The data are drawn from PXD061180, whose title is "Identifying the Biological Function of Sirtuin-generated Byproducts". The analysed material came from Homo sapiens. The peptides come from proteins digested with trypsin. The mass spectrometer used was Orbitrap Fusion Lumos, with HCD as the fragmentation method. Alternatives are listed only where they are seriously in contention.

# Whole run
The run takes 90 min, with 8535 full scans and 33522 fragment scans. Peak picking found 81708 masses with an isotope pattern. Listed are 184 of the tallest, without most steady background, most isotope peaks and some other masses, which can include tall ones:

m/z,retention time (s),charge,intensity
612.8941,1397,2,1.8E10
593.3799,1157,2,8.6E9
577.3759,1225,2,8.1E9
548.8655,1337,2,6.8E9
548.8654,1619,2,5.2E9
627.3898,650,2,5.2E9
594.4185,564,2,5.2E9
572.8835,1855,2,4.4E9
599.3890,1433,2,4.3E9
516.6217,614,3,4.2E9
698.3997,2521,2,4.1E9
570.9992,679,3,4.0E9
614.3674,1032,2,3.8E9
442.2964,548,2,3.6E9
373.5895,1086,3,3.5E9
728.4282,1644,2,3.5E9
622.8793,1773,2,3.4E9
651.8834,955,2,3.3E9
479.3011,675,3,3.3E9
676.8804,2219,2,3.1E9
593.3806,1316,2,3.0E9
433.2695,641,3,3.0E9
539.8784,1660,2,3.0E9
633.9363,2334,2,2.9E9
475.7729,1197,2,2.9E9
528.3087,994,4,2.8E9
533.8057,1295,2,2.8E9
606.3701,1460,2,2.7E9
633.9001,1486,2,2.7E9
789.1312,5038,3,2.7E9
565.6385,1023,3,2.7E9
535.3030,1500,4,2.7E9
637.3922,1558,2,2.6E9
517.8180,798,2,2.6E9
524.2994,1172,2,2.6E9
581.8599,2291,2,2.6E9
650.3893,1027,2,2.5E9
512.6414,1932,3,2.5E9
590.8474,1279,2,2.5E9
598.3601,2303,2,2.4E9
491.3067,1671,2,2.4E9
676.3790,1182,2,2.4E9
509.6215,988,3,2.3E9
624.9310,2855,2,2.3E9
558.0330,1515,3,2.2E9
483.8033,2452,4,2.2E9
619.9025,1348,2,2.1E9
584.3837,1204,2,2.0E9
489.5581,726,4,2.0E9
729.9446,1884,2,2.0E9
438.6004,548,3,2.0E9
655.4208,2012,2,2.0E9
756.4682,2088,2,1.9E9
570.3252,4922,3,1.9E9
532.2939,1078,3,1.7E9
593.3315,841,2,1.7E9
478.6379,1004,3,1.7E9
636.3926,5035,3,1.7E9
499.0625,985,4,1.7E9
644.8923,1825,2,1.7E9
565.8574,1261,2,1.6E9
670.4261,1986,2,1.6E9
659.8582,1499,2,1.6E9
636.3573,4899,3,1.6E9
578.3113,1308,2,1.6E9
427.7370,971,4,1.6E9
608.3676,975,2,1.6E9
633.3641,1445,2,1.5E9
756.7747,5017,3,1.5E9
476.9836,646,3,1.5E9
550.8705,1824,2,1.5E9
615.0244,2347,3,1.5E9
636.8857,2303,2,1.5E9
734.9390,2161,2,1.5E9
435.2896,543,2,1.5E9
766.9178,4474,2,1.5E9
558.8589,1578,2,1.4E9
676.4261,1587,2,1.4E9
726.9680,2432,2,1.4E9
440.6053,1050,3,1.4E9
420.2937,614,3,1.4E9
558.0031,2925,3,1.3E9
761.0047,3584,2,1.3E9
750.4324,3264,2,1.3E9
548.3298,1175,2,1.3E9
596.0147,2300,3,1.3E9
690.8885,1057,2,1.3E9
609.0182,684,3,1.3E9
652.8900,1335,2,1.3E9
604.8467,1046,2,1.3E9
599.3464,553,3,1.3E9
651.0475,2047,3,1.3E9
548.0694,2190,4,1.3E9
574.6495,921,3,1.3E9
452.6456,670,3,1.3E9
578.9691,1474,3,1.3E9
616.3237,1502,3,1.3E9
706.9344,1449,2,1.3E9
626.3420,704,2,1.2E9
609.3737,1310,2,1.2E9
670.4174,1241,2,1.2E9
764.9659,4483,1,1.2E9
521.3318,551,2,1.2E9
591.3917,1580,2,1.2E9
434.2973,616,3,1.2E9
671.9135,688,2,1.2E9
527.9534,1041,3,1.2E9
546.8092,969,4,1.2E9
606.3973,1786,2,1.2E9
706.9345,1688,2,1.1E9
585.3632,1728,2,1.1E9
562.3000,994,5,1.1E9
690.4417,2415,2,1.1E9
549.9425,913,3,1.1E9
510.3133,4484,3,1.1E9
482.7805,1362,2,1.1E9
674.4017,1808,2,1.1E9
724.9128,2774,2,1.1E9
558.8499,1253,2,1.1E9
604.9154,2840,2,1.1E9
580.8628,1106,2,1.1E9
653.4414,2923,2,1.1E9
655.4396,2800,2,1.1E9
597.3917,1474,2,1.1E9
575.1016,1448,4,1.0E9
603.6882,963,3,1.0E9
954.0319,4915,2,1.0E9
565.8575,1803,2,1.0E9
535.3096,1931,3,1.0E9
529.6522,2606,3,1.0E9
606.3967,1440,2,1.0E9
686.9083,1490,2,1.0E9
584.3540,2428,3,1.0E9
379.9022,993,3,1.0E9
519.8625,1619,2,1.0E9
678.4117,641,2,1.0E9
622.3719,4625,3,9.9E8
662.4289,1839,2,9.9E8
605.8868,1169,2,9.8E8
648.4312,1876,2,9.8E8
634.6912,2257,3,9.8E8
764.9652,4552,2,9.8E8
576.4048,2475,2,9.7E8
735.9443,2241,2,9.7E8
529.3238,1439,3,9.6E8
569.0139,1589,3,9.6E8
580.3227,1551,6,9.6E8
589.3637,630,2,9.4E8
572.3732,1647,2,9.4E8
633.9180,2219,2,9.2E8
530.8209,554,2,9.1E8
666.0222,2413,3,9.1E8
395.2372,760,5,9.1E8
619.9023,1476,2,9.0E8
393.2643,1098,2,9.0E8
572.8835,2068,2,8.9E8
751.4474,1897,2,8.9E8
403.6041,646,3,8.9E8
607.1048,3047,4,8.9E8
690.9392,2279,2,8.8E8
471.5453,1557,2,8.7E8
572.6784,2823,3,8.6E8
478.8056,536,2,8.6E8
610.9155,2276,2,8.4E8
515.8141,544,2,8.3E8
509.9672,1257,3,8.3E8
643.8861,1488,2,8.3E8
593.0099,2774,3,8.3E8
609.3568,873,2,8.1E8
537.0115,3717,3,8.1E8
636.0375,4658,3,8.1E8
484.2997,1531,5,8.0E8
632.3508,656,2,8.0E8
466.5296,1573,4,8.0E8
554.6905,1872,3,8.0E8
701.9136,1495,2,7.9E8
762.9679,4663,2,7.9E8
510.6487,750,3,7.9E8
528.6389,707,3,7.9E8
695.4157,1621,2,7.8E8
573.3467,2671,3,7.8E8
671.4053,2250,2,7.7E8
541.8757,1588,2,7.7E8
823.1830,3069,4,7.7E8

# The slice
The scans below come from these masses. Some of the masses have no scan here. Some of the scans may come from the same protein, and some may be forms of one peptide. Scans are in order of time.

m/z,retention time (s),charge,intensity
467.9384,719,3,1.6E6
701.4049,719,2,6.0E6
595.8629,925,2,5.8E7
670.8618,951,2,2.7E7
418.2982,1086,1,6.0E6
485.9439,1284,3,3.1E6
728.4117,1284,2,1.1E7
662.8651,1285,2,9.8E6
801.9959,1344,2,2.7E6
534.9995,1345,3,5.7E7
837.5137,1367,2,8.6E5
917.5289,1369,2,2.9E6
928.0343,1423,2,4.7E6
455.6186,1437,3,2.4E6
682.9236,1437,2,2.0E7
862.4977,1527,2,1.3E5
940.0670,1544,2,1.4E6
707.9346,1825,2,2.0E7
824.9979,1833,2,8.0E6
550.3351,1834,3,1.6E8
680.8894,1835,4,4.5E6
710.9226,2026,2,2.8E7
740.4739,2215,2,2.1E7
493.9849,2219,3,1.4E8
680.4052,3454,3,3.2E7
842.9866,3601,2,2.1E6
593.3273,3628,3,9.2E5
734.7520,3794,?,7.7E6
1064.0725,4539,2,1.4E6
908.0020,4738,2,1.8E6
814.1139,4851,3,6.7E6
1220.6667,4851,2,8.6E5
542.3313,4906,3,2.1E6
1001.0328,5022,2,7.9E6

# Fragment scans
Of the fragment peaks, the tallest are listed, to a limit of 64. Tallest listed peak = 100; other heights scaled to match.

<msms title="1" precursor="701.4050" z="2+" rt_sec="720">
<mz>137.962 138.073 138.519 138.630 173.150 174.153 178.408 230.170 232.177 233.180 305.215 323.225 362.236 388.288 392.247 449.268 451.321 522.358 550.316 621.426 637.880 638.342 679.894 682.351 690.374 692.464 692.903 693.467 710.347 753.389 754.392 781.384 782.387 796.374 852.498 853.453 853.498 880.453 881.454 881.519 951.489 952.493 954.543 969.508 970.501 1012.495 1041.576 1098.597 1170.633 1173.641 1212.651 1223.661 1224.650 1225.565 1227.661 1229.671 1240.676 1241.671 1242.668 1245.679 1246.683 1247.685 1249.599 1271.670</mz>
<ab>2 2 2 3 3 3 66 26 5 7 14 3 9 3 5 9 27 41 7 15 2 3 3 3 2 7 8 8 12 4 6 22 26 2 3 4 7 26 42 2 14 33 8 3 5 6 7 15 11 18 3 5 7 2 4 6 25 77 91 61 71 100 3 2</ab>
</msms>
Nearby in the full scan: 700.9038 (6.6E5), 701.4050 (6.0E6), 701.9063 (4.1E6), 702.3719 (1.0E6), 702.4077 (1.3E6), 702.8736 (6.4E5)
Interpretation: (tmtpro)-GSTC(cam)AVAK(tmtpro)
Confidence in the match: secure
Protein: Protein jagged-2 (JAG2, Q9Y219)
Labelled peaks:
* 522.358 = y2+
* 451.321 = y1+
* 880.453 = b6+
* 781.384 = b5+
* 621.426 = y3+
* 951.489 = b7+
* 305.215 = cleaved tag
* 710.347 = b4+
* 362.236 = b1+
* 449.268 = b2+
* 550.316 = b3+
* 692.464 = y4+
* 753.389 = a5+
* 682.351 = a4+
* 852.498 = y5+

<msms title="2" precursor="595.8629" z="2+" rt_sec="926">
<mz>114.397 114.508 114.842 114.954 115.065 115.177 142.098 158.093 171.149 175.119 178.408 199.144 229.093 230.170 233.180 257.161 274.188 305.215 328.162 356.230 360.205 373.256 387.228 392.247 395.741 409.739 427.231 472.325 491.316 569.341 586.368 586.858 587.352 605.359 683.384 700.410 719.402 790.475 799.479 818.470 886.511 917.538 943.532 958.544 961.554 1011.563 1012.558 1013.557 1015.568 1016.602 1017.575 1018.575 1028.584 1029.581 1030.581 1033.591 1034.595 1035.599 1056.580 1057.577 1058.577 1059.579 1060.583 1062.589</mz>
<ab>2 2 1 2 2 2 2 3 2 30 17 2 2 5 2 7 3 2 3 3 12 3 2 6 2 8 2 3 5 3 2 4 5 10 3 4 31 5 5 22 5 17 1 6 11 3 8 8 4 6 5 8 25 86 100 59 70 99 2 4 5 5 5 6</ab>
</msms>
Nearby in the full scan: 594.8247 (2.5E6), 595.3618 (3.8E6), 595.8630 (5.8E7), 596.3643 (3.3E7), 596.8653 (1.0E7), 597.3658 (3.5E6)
Interpretation: (tmtpro)-SVNNVVVR
Confidence in the match: secure
Protein: Attractin (ATRN, O75882)
Labelled peaks:
* 719.402 = b4+
* 175.119 = y1+
* 818.470 = b5+
* 917.538 = b6+
* 605.359 = b3+
* 257.161 = y2-NH3+
* 392.247 = b1+
* 1016.602 = b7+
* 799.479 = y7+
* 491.316 = b2+
* 587.352 = precursor-NH3++
* 790.475 = a5+
* 586.858 = precursor-H2O++
* 700.410 = y6+
* 373.256 = y3+
* 274.188 = y2+
* 328.162 = internal VNN
* 569.341 = y5-NH3+
* 472.325 = y4+
* 158.093 = y1-NH3+
* 356.230 = y3-NH3+
* 683.384 = y6-NH3+
* 586.368 = y5+
* 427.231 = internal VNNV
* 305.215 = cleaved tag

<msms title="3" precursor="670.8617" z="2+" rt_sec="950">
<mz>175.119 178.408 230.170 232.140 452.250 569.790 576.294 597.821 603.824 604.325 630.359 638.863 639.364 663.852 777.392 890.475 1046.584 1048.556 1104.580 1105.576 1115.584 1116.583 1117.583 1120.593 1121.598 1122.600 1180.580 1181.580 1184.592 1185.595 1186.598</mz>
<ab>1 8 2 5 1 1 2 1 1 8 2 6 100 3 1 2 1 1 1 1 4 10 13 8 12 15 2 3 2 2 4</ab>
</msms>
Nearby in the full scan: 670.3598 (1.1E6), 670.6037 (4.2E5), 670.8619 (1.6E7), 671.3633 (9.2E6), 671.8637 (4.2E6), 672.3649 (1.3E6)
Interpretation: (tmtpro)-M(ox)LLQSSEGR
Confidence in the match: probable
Protein: U5 small nuclear ribonucleoprotein 200 kDa helicase (SNRNP200, O75643)
Labelled peaks:
* 638.863 = precursor-CH4SO++
* 232.140 = y2+
* 175.119 = y1+
* 452.250 = b1+

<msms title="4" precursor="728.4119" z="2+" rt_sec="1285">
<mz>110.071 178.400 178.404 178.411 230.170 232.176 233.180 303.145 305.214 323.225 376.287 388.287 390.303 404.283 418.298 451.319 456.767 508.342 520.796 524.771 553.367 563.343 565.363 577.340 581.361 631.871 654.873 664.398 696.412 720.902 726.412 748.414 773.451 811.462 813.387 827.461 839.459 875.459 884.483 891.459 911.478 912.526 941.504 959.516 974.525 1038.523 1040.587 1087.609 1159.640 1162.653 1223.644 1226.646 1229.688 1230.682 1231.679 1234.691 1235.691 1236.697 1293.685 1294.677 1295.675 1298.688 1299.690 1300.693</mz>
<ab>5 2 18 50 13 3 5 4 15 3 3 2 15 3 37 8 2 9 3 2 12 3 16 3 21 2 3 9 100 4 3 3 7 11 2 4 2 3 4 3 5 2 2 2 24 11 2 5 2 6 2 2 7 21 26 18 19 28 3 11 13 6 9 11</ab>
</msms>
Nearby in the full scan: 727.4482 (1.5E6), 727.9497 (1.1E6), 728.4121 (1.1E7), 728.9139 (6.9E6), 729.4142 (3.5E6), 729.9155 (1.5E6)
Interpretation: (tmtpro)-IYM(ox)YGGK(tmtpro)
Confidence in the match: secure
Protein: Attractin (ATRN, O75882)
Labelled peaks:
* 696.412 = precursor-CH4SO++
* 418.298 = b1+
* 974.525 = y6-CH4SO+
* 581.361 = b2+
* 565.363 = y3+
* 390.303 = a1+
* 305.214 = cleaved tag
* 553.367 = a2+
* 1038.523 = y6+
* 811.462 = y5-CH4SO+
* 664.398 = b3-CH4SO+
* 508.342 = y2+
* 451.319 = y1+
* 827.461 = b4-CH4SO+
* 884.483 = b5-CH4SO+
* 875.459 = y5+
* 891.459 = b4+
* 941.504 = b6-CH4SO+

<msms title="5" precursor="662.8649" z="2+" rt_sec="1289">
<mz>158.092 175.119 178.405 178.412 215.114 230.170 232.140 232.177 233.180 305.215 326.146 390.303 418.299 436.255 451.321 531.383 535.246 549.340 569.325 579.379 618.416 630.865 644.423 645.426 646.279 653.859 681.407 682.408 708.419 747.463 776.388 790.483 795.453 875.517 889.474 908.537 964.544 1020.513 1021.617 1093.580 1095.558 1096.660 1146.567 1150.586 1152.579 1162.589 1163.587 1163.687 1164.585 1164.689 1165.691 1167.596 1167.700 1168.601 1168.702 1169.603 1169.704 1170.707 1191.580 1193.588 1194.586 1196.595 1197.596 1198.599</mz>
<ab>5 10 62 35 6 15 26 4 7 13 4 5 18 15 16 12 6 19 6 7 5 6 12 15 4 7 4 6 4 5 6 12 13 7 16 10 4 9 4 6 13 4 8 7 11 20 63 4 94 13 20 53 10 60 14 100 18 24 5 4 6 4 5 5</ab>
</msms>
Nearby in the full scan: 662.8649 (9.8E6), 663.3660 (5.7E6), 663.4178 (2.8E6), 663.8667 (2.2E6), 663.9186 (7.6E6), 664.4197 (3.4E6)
Compared with scan 3, this peptide measures about 15.99 Da lighter. Recurring here: scan 3's y1+ and y2+. Shifted by that mass: that scan's b1+ to 436.255.
Interpretation: (tmtpro)-MLLQSSEGR
Confidence in the match: secure
Protein: U5 small nuclear ribonucleoprotein 200 kDa helicase (SNRNP200, O75643)
Labelled peaks:
* 232.140 = y2+
* 549.340 = b2+
* 889.474 = y8+
* 436.255 = b1+
* 305.215 = cleaved tag
* 790.483 = b4+
* 175.119 = y1+
* 653.859 = precursor-H2O++
* 776.388 = y7+
* 1093.580 = b7+
* 215.114 = y2-NH3+
* 535.246 = y5+
* 158.092 = y1-NH3+
* 646.279 = y6-NH3+
* 964.544 = b6+

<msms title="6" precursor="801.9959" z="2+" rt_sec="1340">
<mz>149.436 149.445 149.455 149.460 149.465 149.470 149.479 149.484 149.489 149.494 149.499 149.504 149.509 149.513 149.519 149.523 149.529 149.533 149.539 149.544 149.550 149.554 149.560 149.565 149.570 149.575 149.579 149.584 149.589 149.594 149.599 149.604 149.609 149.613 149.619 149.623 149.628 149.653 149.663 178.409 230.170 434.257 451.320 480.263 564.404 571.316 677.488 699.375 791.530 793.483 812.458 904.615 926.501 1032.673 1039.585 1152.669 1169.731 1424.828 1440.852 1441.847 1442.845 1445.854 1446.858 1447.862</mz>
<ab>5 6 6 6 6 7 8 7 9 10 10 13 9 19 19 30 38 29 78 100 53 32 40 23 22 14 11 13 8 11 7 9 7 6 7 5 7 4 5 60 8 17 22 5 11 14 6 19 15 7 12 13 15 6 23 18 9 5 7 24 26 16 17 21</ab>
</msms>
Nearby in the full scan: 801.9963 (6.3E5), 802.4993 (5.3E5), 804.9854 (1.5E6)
Interpretation: (tmtpro)-EHQINLIK(tmtpro)
Confidence in the match: secure
Protein: Small ribosomal subunit protein eS12 (RPS12, P25398)
Labelled peaks:
* 1039.585 = b6+
* 451.320 = y1+
* 699.375 = b3+
* 1152.669 = b7+
* 434.257 = b1+
* 791.530 = y4+
* 926.501 = b5+
* 571.316 = b2+
* 904.615 = y5+
* 812.458 = b4+
* 564.404 = y2+
* 1169.731 = y7+
* 793.483 = precursor-NH3++
* 1032.673 = y6+
* 677.488 = y3+

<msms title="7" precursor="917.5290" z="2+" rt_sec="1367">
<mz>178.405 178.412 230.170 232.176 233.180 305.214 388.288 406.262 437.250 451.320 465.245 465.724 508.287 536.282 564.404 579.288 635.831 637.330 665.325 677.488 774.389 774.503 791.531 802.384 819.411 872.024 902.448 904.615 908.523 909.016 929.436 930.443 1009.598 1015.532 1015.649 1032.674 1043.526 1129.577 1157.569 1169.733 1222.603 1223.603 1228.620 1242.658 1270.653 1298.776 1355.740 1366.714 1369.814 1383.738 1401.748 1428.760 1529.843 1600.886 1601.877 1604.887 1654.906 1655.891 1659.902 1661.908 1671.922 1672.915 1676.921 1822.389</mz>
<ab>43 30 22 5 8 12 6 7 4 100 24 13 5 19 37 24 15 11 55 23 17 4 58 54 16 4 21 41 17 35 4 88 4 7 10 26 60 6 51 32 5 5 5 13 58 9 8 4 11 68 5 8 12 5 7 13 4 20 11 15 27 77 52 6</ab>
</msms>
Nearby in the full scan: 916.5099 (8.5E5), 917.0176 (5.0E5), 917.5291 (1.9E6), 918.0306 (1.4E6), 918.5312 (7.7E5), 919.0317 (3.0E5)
Relative to scan 6, this peptide measures about 231.07 Da heavier. Shared peaks include scan 6's y1+, y2+, y3+, y4+, y5+, y6+ and y7+. Shifted by that mass: scan 6's b1+ to 665.325 (b3+ here), b2+ to 802.384 (b4+ here), b3+ to 930.443 (b5+ here), b4+ to 1043.526 (b6+ here), b5+ to 1157.569 (b7+ here).
Interpretation: (tmtpro)-C(cam)AEHQINLIK(tmtpro)
Confidence in the match: secure
Protein: Small ribosomal subunit protein eS12 (RPS12, P25398)
Labelled peaks:
* 451.320 = y1+
* 930.443 = b5+
* 1383.738 = b9+
* 1043.526 = b6+
* 791.531 = y4+
* 1270.653 = b8+
* 665.325 = b3+
* 802.384 = b4+
* 1157.569 = b7+
* 904.615 = y5+
* 564.404 = y2+
* 909.016 = precursor-NH3++
* 1169.733 = y7+
* 1032.674 = y6+
* 579.288 = b7++
* 465.245 = b1+
* 677.488 = y3+
* 902.448 = a5+
* 536.282 = b2+
* 774.389 = a4+
* 908.523 = precursor-H2O++
* 635.831 = b8++
* 1242.658 = a8+
* 465.724 = b5++
* 305.214 = cleaved tag
* 637.330 = a3+
* 1369.814 = y9+
* 1015.649 = y6-NH3+
* 1298.776 = y8+
* 1355.740 = a9+
* 1015.532 = a6+
* 1129.577 = a7+
* 508.287 = a2+
* 437.250 = a1+
* 1366.714 = b9-NH3+
* 774.503 = y4-NH3+

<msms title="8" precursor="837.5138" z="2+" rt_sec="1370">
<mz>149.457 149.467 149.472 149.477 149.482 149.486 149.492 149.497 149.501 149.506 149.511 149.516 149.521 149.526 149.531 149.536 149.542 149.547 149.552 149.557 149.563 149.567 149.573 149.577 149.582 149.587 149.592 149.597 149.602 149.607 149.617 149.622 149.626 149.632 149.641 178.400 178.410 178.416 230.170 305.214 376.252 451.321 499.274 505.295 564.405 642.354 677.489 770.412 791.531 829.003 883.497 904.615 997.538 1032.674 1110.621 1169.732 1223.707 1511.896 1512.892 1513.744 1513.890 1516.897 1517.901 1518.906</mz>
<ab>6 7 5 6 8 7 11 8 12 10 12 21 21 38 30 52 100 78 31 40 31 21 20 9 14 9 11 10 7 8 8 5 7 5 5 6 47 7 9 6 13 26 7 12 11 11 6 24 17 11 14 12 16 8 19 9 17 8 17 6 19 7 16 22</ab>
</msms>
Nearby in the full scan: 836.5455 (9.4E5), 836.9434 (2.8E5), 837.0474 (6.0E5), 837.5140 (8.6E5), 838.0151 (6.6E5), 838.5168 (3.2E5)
Relative to scan 6, this peptide measures about 71.04 Da heavier. Recurring here: that scan's y1+, y2+, y3+, y4+, y5+, y6+ and y7+. Shifted by that mass: that scan's b1+ to 505.295 (b2+ here), b2+ to 642.354 (b3+ here), b3+ to 770.412 (b4+ here), b4+ to 883.497 (b5+ here), b5+ to 997.538 (b6+ here).
Interpretation: (tmtpro)-AEHQINLIK(tmtpro)
Confidence in the match: secure
Protein: Small ribosomal subunit protein eS12 (RPS12, P25398)
Labelled peaks:
* 451.321 = y1+
* 770.412 = b4+
* 1110.621 = b7+
* 1223.707 = b8+
* 791.531 = y4+
* 997.538 = b6+
* 883.497 = b5+
* 376.252 = b1+
* 505.295 = b2+
* 904.615 = y5+
* 642.354 = b3+
* 829.003 = precursor-NH3++
* 564.405 = y2+
* 1169.732 = y7+
* 1032.674 = y6+
* 499.274 = b6++
* 677.489 = y3+
* 305.214 = cleaved tag

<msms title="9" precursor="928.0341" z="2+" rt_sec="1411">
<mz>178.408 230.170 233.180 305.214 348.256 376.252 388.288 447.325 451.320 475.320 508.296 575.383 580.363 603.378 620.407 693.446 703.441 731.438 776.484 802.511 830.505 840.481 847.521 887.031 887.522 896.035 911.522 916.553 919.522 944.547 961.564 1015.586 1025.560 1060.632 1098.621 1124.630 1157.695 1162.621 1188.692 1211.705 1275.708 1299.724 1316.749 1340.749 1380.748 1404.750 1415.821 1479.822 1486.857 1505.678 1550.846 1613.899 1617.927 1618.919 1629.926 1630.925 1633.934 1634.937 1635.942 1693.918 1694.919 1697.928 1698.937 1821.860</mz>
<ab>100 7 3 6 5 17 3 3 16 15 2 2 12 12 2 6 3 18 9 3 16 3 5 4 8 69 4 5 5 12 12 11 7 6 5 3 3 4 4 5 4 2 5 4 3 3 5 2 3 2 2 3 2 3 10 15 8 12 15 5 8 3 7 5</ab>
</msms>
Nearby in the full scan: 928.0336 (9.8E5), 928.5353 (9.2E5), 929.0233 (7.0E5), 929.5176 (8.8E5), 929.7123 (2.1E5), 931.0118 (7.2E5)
Interpretation: (tmtpro)-AVQQVNAM(ox)IEK(tmtpro)
Confidence in the match: secure
Protein: Deoxyhypusine synthase (DHPS, P49366)
Labelled peaks:
* 896.035 = precursor-CH4SO++
* 731.438 = b4+
* 376.252 = b1+
* 451.320 = y1+
* 830.505 = b5+
* 475.320 = b2+
* 961.564 = y6-CH4SO+
* 580.363 = y2+
* 944.547 = b6+
* 603.378 = b3+
* 1015.586 = b7+
* 776.484 = y4-CH4SO+
* 1025.560 = y6+
* 693.446 = y3+
* 305.214 = cleaved tag
* 1060.632 = y7-CH4SO+
* 1415.821 = y10-CH4SO+
* 1211.705 = b9-CH4SO+
* 348.256 = a1+
* 847.521 = y5-CH4SO+
* 1316.749 = y9-CH4SO+
* 916.553 = a6+
* 919.522 = precursor-NH3++
* 1098.621 = b8-CH4SO+
* 1340.749 = b10-CH4SO+
* 1162.621 = b8+
* 1188.692 = y8-CH4SO+
* 911.522 = y5+
* 1275.708 = b9+
* 802.511 = a5+
* 703.441 = a4+
* 1124.630 = y7+
* 1404.750 = b10+
* 447.325 = a2+
* 840.481 = y4+
* 1380.748 = y9+
* 575.383 = a3+
* 1479.822 = y10+

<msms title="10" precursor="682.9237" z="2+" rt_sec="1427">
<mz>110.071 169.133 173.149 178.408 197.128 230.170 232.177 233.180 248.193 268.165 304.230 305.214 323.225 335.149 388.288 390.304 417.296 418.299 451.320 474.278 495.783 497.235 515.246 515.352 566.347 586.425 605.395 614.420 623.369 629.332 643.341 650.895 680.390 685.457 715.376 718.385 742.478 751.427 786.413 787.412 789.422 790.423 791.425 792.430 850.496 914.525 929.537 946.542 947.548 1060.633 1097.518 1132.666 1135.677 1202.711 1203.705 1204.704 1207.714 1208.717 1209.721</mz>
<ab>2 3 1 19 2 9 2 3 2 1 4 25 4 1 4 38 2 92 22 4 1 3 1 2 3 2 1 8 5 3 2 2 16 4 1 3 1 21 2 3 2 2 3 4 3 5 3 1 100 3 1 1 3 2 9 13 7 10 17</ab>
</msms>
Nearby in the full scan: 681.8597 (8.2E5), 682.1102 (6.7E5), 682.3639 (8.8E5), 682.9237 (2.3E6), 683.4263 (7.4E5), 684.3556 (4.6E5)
Interpretation: (tmtpro)-IPVAGGDK(tmtpro)
Confidence in the match: secure
Protein: Cyclin-T1 (CCNT1, O60563)
Labelled peaks:
* 947.548 = y7+
* 418.299 = b1+
* 390.304 = a1+
* 305.214 = cleaved tag
* 451.320 = y1+
* 751.427 = y5+
* 680.390 = y4+
* 614.420 = b3+
* 623.369 = y3+
* 914.525 = b7+
* 474.278 = y7++
* 685.457 = b4+
* 929.537 = y7-H2O+
* 850.496 = y6+
* 169.133 = internal PV-CO
* 566.347 = y2+
* 497.235 = internal PVAGGD
* 586.425 = a3+
* 197.128 = internal PV
* 515.352 = b2+
* 268.165 = internal PVA
* 742.478 = b5+

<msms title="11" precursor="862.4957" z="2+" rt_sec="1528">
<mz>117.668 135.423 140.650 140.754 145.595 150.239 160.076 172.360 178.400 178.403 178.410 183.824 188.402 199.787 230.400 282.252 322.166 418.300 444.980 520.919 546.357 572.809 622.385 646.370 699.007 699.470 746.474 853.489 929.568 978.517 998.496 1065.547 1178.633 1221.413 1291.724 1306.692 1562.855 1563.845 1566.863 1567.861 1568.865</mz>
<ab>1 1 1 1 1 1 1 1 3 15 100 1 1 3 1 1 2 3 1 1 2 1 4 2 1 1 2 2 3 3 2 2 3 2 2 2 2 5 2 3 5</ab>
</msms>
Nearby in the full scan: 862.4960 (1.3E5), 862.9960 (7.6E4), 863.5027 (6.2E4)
Interpretation: (tmtpro)-LQLSGPSDGNK(tmtpro)
Confidence in the match: probable
Protein: Protein FAM171A2 (FAM171A2, A8MVW0)
Labelled peaks:
* 622.385 = y3+
* 978.517 = y7+
* 418.300 = b1+
* 1178.633 = y9+
* 1065.547 = y8+
* 853.489 = precursor-H2O++
* 546.357 = b2+
* 746.474 = b4+
* 1306.692 = y10+

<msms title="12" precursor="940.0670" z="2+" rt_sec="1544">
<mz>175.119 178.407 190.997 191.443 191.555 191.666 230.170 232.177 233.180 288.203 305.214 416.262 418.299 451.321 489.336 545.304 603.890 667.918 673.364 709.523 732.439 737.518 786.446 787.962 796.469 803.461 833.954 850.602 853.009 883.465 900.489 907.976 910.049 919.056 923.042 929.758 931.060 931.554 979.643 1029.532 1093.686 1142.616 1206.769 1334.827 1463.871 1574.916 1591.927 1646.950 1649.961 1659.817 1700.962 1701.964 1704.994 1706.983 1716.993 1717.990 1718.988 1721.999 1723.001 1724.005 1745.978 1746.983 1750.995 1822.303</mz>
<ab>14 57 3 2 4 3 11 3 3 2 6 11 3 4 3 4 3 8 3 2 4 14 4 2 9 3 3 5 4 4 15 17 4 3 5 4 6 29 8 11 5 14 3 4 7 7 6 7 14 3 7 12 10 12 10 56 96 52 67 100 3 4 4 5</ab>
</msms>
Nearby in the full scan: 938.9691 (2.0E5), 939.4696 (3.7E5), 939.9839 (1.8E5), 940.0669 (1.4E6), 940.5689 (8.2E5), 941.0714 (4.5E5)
Interpretation: (tmtpro)-K(tmtpro)IENLQEQLR
Confidence in the match: secure
Protein: ELKS/Rab6-interacting/CAST family member 1 (ERC1, Q8IUD2) (or a close relative)
Labelled peaks:
* 931.554 = precursor-NH3++
* 900.489 = y7+
* 175.119 = y1+
* 1142.616 = y9+
* 737.518 = b1+
* 416.262 = y3+
* 1029.532 = y8+
* 796.469 = b8++
* 667.918 = b6++
* 979.643 = b3+
* 1574.916 = b8-NH3+
* 1463.871 = b7+
* 305.214 = cleaved tag
* 1591.927 = b8+
* 931.060 = precursor-H2O++
* 1093.686 = b4+
* 850.602 = b2+
* 786.446 = y6+
* 853.009 = b9++
* 1334.827 = b6+
* 545.304 = y4+
* 732.439 = b7++
* 883.465 = y7-NH3+
* 673.364 = y5+
* 603.890 = b5++
* 1206.769 = b5+
* 709.523 = a1+
* 787.962 = b8-NH3++
* 288.203 = y2+

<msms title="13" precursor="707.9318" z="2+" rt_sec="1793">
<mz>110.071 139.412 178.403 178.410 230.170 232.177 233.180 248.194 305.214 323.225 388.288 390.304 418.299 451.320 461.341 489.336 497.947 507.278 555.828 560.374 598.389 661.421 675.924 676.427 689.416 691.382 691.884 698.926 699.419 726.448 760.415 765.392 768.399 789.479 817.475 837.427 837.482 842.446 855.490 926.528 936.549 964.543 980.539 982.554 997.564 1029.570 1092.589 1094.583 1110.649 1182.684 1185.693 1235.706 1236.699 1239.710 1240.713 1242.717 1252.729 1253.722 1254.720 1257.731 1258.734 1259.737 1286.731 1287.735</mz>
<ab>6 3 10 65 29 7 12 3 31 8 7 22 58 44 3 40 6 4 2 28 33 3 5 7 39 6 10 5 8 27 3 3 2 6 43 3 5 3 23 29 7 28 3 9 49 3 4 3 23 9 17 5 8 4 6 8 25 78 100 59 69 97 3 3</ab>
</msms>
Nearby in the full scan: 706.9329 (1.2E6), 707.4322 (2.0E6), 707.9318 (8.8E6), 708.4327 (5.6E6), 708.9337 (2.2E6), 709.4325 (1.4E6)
Interpretation: (tmtpro)-LAAEQFK(tmtpro)
Confidence in the match: secure
Protein: A-kinase anchor protein 8 (AKAP8, O43823)
Labelled peaks:
* 418.299 = b1+
* 997.564 = y6+
* 451.320 = y1+
* 817.475 = b5+
* 489.336 = b2+
* 689.416 = b4+
* 598.389 = y2+
* 305.214 = cleaved tag
* 926.528 = y5+
* 560.374 = b3+
* 964.543 = b6+
* 726.448 = y3+
* 855.490 = y4+
* 390.304 = a1+
* 699.419 = precursor-NH3++
* 936.549 = a6+
* 789.479 = a5+
* 698.926 = precursor-H2O++
* 837.482 = y4-H2O+
* 461.341 = a2+
* 980.539 = y6-NH3+
* 661.421 = a4+

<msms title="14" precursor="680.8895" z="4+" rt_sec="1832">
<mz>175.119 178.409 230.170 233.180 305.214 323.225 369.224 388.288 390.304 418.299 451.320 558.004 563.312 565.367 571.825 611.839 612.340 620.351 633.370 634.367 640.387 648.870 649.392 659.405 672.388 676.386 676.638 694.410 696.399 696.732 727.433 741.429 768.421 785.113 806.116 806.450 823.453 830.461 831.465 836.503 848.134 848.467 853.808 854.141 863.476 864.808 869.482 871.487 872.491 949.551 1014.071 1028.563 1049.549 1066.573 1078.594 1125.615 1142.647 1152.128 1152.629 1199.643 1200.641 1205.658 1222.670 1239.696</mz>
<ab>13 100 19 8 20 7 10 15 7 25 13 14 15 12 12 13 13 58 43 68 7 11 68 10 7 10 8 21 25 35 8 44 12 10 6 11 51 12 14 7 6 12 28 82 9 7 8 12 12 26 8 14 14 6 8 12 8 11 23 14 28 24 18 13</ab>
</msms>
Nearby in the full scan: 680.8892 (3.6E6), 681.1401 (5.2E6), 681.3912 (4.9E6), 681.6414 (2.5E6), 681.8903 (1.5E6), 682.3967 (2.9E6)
Interpretation: (tmtpro)-LFEEPEK(tmtpro)PPPTGRPPAPPR
Confidence in the match: secure
Protein: Phosphatidylinositol 3,4,5-trisphosphate 5-phosphatase 2 (INPPL1, O15357)
Labelled peaks:
* 634.367 = y6+
* 620.351 = y12++
* 823.453 = b4+
* 741.429 = b7++
* 633.370 = y15+++
* 696.732 = b13+++ isotope
* 949.551 = y15++
* 418.299 = b1+
* 696.399 = b13+++
* 1152.629 = y18++ isotope
* 694.410 = b3+
* 305.214 = cleaved tag
* 1222.670 = y12-NH3+
* 563.312 = y11-NH3++
* 1028.563 = y10-NH3+
* 558.004 = y13+++
* 1049.549 = b6+
* 175.119 = y1+
* 612.340 = y12-NH3++ isotope
* 1239.696 = y12+
* 611.839 = y12-NH3++
* 571.825 = y11++
* 768.421 = y18+++
* 565.367 = b2+
* 1125.615 = y11-NH3+
* 830.461 = y8-NH3+
* 1152.128 = y18++
* 659.405 = internal PEK(tmtpro)
* 676.386 = y16+++
* 369.224 = y3+
* 1142.647 = y11+
* 1014.071 = y16++
* 676.638 = precursor-NH3++++
* 1078.594 = y17++
* 390.304 = a1+
* 836.503 = y13++

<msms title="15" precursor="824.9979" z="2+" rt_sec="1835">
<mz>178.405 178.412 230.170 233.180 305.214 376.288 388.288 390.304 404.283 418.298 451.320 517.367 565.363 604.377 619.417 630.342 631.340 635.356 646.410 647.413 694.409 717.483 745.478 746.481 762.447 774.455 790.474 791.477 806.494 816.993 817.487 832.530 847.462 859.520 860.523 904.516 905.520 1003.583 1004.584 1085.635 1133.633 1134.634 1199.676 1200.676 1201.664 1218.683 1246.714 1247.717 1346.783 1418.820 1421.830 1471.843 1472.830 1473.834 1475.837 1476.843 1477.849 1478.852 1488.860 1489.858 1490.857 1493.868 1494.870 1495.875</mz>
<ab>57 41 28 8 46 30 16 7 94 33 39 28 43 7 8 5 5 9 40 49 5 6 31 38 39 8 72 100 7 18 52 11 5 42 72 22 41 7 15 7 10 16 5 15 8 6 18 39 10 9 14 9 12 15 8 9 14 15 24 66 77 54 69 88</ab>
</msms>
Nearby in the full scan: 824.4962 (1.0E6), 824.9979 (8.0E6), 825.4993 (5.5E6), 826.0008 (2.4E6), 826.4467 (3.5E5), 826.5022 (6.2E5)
Interpretation: (tmtpro)-VLEVNPQNK(tmtpro)
Confidence in the match: secure
Protein: Peptidyl-prolyl cis-trans isomerase FKBP5 (FKBP5, Q13451)
Labelled peaks:
* 404.283 = b1+
* 790.474 = y4+
* 305.214 = cleaved tag
* 565.363 = y2+
* 859.520 = b5+
* 646.410 = b3+
* 451.320 = y1+
* 745.478 = b4+
* 376.288 = a1+
* 517.367 = b2+
* 904.516 = y5+
* 1003.583 = y6+
* 717.483 = a4+

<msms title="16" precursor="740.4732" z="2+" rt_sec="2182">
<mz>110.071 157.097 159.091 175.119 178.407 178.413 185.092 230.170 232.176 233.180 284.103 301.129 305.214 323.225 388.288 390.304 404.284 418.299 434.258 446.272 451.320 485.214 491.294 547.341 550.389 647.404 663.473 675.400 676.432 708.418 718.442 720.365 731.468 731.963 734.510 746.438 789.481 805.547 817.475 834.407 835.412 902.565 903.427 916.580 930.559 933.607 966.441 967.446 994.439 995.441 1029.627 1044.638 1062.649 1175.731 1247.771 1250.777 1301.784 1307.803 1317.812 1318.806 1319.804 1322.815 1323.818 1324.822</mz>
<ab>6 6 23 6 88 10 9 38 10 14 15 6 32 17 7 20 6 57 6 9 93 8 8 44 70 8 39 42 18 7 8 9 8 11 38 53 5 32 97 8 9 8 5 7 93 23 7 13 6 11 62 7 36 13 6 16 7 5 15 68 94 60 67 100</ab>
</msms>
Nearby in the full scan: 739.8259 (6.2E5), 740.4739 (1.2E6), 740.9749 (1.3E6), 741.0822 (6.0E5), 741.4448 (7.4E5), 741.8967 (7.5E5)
Interpretation: (tmtpro)-LEQAAIVK(tmtpro)
Confidence in the match: secure
Protein: Peptidyl-prolyl cis-trans isomerase FKBP5 (FKBP5, Q13451)
Labelled peaks:
* 817.475 = b5+
* 930.559 = b6+
* 451.320 = y1+
* 550.389 = y2+
* 1029.627 = b7+
* 418.299 = b1+
* 746.438 = b4+
* 547.341 = b2+
* 675.400 = b3+
* 663.473 = y3+
* 734.510 = y4+
* 1062.649 = y7+
* 805.547 = y5+
* 305.214 = cleaved tag
* 933.607 = y6+
* 390.304 = a1+
* 731.963 = precursor-NH3++
* 647.404 = a3+
* 902.565 = a6+
* 718.442 = a4+
* 731.468 = precursor-H2O++
* 1044.638 = y7-H2O+
* 916.580 = y6-NH3+
* 789.481 = a5+

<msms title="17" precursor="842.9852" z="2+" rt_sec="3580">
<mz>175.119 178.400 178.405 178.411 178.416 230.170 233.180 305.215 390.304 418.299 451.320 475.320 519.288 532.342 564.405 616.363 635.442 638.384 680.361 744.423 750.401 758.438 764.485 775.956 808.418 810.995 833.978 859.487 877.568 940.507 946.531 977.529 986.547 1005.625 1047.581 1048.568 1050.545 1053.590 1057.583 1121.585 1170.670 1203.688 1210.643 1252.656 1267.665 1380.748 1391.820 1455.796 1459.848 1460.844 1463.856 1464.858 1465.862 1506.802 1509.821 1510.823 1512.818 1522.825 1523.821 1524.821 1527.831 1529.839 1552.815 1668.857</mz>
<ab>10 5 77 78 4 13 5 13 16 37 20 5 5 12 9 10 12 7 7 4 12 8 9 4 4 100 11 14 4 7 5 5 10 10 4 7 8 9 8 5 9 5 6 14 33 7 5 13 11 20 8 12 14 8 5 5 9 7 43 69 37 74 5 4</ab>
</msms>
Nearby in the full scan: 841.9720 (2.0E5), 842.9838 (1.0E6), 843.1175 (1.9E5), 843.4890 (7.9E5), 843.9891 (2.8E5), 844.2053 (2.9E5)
Interpretation: (tmtpro)-LGYTSNLISSGIR
Confidence in the match: secure
Protein: Deoxyhypusine synthase (DHPS, P49366)
Labelled peaks:
* 418.299 = b1+
* 1267.665 = y12+
* 390.304 = a1+
* 305.215 = cleaved tag
* 833.978 = precursor-H2O++
* 175.119 = y1+
* 1053.590 = b7+
* 940.507 = b6+
* 638.384 = b3+
* 1210.643 = y11+
* 946.531 = y9+
* 519.288 = y5+
* 475.320 = b2+
* 1047.581 = y10+

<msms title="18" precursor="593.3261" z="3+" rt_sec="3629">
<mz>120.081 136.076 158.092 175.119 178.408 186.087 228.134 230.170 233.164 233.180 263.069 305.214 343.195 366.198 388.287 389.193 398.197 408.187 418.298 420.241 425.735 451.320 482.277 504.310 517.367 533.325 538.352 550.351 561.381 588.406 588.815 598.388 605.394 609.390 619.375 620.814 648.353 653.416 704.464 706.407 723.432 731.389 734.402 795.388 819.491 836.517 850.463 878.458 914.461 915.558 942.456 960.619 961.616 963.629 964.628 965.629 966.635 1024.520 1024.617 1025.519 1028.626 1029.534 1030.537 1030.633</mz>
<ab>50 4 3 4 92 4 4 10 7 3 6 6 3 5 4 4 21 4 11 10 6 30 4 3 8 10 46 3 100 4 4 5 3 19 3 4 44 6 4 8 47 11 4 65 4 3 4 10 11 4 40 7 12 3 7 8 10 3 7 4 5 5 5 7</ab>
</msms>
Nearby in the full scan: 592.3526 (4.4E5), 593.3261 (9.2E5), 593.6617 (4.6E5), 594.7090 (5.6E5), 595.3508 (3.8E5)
Interpretation: (tmtpro)-DLDM(ox)FINASK(tmtpro)
Confidence in the match: secure
Protein: Attractin (ATRN, O75882)
Labelled peaks:
* 795.388 = b4+
* 120.081 = F immonium
* 723.432 = y4+
* 538.352 = y2+
* 648.353 = b3+
* 942.456 = b5+
* 451.320 = y1+
* 609.390 = y3+
* 914.461 = a5+
* 731.389 = b4-CH4SO+
* 533.325 = b2+
* 878.458 = b5-CH4SO+
* 420.241 = b1+
* 706.407 = y4-NH3+
* 263.069 = internal DM(ox)
* 305.214 = cleaved tag
* 186.087 = internal NA
* 228.134 = internal IN
* 819.491 = y5-NH3+
* 158.092 = internal NA-CO
* 836.517 = y5+

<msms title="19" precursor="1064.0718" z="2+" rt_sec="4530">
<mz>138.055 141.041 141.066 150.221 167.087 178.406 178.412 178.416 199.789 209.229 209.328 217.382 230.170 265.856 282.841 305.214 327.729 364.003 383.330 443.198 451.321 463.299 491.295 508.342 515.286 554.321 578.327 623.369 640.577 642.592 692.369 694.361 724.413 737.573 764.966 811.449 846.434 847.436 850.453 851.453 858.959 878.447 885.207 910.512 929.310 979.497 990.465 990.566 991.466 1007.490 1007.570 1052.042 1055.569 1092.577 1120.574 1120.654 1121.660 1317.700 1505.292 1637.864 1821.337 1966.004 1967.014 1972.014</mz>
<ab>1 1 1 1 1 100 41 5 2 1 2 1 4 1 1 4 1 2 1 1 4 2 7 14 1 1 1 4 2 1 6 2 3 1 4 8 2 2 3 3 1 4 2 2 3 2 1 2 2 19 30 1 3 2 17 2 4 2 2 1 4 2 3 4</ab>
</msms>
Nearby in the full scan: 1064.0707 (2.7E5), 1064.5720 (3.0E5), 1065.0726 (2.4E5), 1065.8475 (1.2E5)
Interpretation: (tmtpro)-WSNWEIPVSTDGK(tmtpro)
Confidence in the match: secure
Protein: Cyclin-T1 (CCNT1, O60563) (or a close relative)
Labelled peaks:
* 1007.570 = y7+
* 1007.490 = b5+
* 1120.574 = b6+
* 508.342 = y2+
* 811.449 = y5+
* 491.295 = b1+
* 692.369 = b3+
* 878.447 = b4+
* 305.214 = cleaved tag
* 623.369 = y3+
* 451.321 = y1+
* 851.453 = a4+ isotope
* 850.453 = a4+
* 724.413 = y4+
* 1055.569 = precursor-NH3++
* 463.299 = a1+
* 1120.654 = y8+
* 979.497 = a5+
* 1092.577 = a6+
* 910.512 = y6+
* 578.327 = b2+
* 990.465 = b5-NH3+

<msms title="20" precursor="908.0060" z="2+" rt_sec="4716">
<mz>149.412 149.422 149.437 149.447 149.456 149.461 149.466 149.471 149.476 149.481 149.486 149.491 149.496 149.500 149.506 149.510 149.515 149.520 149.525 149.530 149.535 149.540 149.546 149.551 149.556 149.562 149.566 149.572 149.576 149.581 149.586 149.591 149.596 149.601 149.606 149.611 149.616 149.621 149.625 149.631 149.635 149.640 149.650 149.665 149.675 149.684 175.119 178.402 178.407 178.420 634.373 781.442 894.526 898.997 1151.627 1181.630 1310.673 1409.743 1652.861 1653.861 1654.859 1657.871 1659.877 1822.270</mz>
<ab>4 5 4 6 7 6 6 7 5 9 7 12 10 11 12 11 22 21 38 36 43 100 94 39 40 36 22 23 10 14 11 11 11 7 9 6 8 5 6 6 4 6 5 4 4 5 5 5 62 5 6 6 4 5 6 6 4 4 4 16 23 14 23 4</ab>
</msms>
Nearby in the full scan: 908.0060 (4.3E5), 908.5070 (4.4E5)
Interpretation: (tmtpro)-TVEFLQEYIVNR
Confidence in the match: probable
Protein: A-kinase anchor protein 8 (AKAP8, O43823)
Labelled peaks:
* 634.373 = b3+
* 1181.630 = y9+
* 1151.627 = b7+
* 781.442 = b4+
* 175.119 = y1+
* 898.997 = precursor-H2O++
* 894.526 = b5+
* 1310.673 = y10+
* 1409.743 = y11+

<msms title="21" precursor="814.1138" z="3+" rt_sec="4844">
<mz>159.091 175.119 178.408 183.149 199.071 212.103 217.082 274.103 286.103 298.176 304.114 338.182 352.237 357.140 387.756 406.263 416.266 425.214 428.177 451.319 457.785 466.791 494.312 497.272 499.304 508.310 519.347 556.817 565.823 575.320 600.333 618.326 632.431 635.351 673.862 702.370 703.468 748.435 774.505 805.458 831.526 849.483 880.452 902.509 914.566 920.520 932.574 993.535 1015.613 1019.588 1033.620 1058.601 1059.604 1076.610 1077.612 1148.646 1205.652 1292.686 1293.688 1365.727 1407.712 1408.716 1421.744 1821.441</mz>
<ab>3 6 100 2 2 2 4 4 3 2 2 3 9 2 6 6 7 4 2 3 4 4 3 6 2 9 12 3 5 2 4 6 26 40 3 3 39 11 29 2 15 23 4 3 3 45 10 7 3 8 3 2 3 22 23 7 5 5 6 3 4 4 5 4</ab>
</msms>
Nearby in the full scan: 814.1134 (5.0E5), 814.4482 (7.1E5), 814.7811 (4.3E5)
Interpretation: (tmtpro)-TLLAAGTTDSEGVATLPLSYR
Confidence in the match: secure
Protein: Protein FAM171A2 (FAM171A2, A8MVW0)
Labelled peaks:
* 920.520 = y8+
* 635.351 = y5+
* 703.468 = b4+
* 774.505 = b5+
* 632.431 = b3+
* 1077.612 = y10+ isotope
* 849.483 = y7+
* 1076.610 = y10+
* 831.526 = b6+
* 519.347 = b2+
* 748.435 = y6+
* 932.574 = b7+
* 1019.588 = y9+
* 1148.646 = b9+
* 175.119 = y1+
* 618.326 = y5-NH3+
* 406.263 = b1+
* 1293.688 = y12+ isotope
* 1205.652 = y11+
* 1421.744 = b12+
* 1292.686 = y12+
* 217.082 = internal TD
* 1408.716 = y13+ isotope
* 425.214 = y3+
* 274.103 = internal SEG
* 1407.712 = y13+
* 1015.613 = b8-H2O+
* 286.103 = internal TDS-H2O
* 1033.620 = b8+
* 914.566 = b7-H2O+
* 338.182 = y2+
* 902.509 = y8-H2O+
* 1059.604 = y10-H2O+ isotope
* 304.114 = internal TDS
* 298.176 = internal PLS
* 199.071 = internal TD-H2O
* 1058.601 = y10-H2O+

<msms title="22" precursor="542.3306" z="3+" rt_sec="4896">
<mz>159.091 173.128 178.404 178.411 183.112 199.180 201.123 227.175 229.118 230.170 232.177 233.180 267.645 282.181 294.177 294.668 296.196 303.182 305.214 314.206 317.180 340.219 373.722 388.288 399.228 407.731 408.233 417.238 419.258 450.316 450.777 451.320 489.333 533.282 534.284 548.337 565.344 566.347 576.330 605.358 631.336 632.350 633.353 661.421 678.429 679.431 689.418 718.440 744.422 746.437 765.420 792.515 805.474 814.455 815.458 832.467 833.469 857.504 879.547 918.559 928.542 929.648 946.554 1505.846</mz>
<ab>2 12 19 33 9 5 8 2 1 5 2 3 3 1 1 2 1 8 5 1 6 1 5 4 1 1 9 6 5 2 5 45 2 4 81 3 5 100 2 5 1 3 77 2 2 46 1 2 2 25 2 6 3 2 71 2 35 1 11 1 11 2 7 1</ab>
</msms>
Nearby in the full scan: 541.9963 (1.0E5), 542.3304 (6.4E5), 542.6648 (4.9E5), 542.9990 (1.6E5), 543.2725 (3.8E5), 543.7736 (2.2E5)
Interpretation: (tmtpro)-NDVLSLLDK(tmtpro)
Confidence in the match: secure
Protein: 14-3-3 protein eta (YWHAH, Q04917)
Labelled peaks:
* 566.347 = y2+
* 534.284 = b2+
* 633.353 = b3+
* 815.458 = b5-H2O+
* 679.431 = y3+
* 451.320 = y1+
* 833.469 = b5+
* 746.437 = b4+
* 173.128 = internal LS-CO
* 928.542 = b6-H2O+
* 879.547 = y5+
* 183.112 = internal LS-H2O
* 201.123 = internal LS
* 946.554 = b6+
* 792.515 = y4+
* 605.358 = a3+
* 199.180 = internal LL-CO
* 419.258 = b1+
* 305.214 = cleaved tag
* 548.337 = y2-H2O+
* 805.474 = a5+
* 227.175 = internal LL
* 718.440 = a4+
* 661.421 = y3-H2O+
* 340.219 = y3++
* 918.559 = a6+
* 314.206 = internal LSL
* 296.196 = internal LSL-H2O
* 229.118 = internal LD

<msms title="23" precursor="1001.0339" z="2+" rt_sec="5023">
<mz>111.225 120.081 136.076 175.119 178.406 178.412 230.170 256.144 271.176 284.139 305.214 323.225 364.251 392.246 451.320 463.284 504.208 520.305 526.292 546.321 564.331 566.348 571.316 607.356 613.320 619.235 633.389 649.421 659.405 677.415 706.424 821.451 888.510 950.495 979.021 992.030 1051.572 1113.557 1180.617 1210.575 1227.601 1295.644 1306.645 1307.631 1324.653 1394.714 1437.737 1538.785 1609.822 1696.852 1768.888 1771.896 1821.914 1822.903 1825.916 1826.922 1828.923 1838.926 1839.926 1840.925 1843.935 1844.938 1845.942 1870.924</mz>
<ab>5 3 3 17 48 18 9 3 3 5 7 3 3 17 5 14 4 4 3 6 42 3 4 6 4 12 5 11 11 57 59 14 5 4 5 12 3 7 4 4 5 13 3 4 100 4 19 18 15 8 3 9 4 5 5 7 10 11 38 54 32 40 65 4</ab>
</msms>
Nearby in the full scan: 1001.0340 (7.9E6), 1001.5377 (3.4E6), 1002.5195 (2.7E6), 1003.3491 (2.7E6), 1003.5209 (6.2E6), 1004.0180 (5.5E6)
Interpretation: (tmtpro)-SATLPNYEDVATFLR
Confidence in the match: secure
Protein: U5 small nuclear ribonucleoprotein 200 kDa helicase (SNRNP200, O75643)
Labelled peaks:
* 1324.653 = y11+
* 706.424 = y6+
* 677.415 = b4+
* 564.331 = b3+
* 1437.737 = y12+
* 1538.785 = y13+
* 392.246 = b1+
* 175.119 = y1+
* 1609.822 = y14+
* 463.284 = b2+
* 821.451 = y7+
* 1295.644 = b9+
* 992.030 = precursor-H2O++
* 619.235 = internal PNYED
* 649.421 = a4+
* 659.405 = b4-H2O+
* 1696.852 = b13-NH3+
* 305.214 = cleaved tag
* 1113.557 = y9+
* 546.321 = b3-H2O+
* 607.356 = y5+
* 888.510 = b6+
* 1227.601 = y10+
* 1180.617 = b8+
* 1394.714 = b10+
* 950.495 = y8+
* 504.208 = internal PNYE
* 1307.631 = y11-NH3+
* 1210.575 = y10-NH3+
* 120.081 = F immonium
* 271.176 = y2-NH3+
* 1051.572 = b7+
* 364.251 = a1+
* 136.076 = Y immonium
* 1306.645 = y11-H2O+

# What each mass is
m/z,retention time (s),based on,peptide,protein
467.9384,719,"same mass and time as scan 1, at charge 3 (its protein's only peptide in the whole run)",(tmtpro)-GSTC(cam)AVAK(tmtpro),JAG2 (rests on one peptide)
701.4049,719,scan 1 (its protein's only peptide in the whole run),(tmtpro)-GSTC(cam)AVAK(tmtpro),JAG2 (rests on one peptide)
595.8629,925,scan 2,(tmtpro)-SVNNVVVR,ATRN
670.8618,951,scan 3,(tmtpro)-M(ox)LLQSSEGR,SNRNP200
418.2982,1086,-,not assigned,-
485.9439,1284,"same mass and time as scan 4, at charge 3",(tmtpro)-IYM(ox)YGGK(tmtpro),ATRN
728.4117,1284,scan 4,(tmtpro)-IYM(ox)YGGK(tmtpro),ATRN
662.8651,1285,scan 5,(tmtpro)-MLLQSSEGR,SNRNP200
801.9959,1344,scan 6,(tmtpro)-EHQINLIK(tmtpro),RPS12
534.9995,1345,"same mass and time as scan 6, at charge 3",(tmtpro)-EHQINLIK(tmtpro),RPS12
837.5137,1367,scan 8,(tmtpro)-AEHQINLIK(tmtpro),RPS12
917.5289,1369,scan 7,(tmtpro)-C(cam)AEHQINLIK(tmtpro),RPS12
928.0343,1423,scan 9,(tmtpro)-AVQQVNAM(ox)IEK(tmtpro),DHPS
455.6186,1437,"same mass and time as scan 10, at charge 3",(tmtpro)-IPVAGGDK(tmtpro),CCNT1
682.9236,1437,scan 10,(tmtpro)-IPVAGGDK(tmtpro),CCNT1
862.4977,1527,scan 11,(tmtpro)-LQLSGPSDGNK(tmtpro),FAM171A2
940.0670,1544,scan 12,(tmtpro)-K(tmtpro)IENLQEQLR,ERC1 (or a close relative)
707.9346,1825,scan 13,(tmtpro)-LAAEQFK(tmtpro),AKAP8
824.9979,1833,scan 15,(tmtpro)-VLEVNPQNK(tmtpro),FKBP5
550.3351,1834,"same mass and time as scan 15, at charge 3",(tmtpro)-VLEVNPQNK(tmtpro),FKBP5
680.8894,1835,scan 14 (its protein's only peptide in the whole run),(tmtpro)-LFEEPEK(tmtpro)PPPTGRPPAPPR,INPPL1 (rests on one peptide)
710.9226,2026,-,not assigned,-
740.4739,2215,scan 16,(tmtpro)-LEQAAIVK(tmtpro),FKBP5
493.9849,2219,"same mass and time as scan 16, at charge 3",(tmtpro)-LEQAAIVK(tmtpro),FKBP5
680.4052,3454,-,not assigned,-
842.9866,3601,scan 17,(tmtpro)-LGYTSNLISSGIR,DHPS
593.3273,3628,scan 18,(tmtpro)-DLDM(ox)FINASK(tmtpro),ATRN
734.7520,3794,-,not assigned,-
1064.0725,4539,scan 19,(tmtpro)-WSNWEIPVSTDGK(tmtpro),CCNT1 (or a close relative)
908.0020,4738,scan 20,(tmtpro)-TVEFLQEYIVNR,AKAP8
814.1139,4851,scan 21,(tmtpro)-TLLAAGTTDSEGVATLPLSYR,FAM171A2
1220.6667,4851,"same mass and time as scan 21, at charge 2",(tmtpro)-TLLAAGTTDSEGVATLPLSYR,FAM171A2
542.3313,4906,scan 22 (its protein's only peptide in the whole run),(tmtpro)-NDVLSLLDK(tmtpro),YWHAH (rests on one peptide)
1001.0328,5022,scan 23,(tmtpro)-SATLPNYEDVATFLR,SNRNP200

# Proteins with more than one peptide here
- Scans 2, 4 and 18: 3 peptides of Attractin (ATRN, O75882). These scans cover residues 385-392, 404-410 and 1192-1201 of its 1429 residues.
- Scans 3, 5 and 23: 2 peptides of U5 small nuclear ribonucleoprotein 200 kDa helicase (SNRNP200, O75643). These scans cover residues 652-666 and 1367-1375 of its 2136 residues.
- Scans 6, 7 and 8: 3 peptides of Small ribosomal subunit protein eS12 (RPS12, P25398). These scans cover residues 69-78 of its 132 residues.
- Scans 9 and 17: 2 peptides of Deoxyhypusine synthase (DHPS, P49366). These scans cover residues 62-72 and 101-113 of its 369 residues.
- Scans 10 and 19: 2 peptides of Cyclin-T1 (CCNT1, O60563). These scans cover residues 207-219 and 464-471 of its 726 residues. 1 of the peptides could also come from a close relative.
- Scans 11 and 21: 2 peptides of Protein FAM171A2 (FAM171A2, A8MVW0). These scans cover residues 68-88 and 354-364 of its 826 residues.
- Scans 13 and 20: 2 peptides of A-kinase anchor protein 8 (AKAP8, O43823). These scans cover residues 429-440 and 510-516 of its 692 residues.
- Scans 15 and 16: 2 peptides of Peptidyl-prolyl cis-trans isomerase FKBP5 (FKBP5, Q13451). These scans cover residues 265-272 and 377-385 of its 457 residues.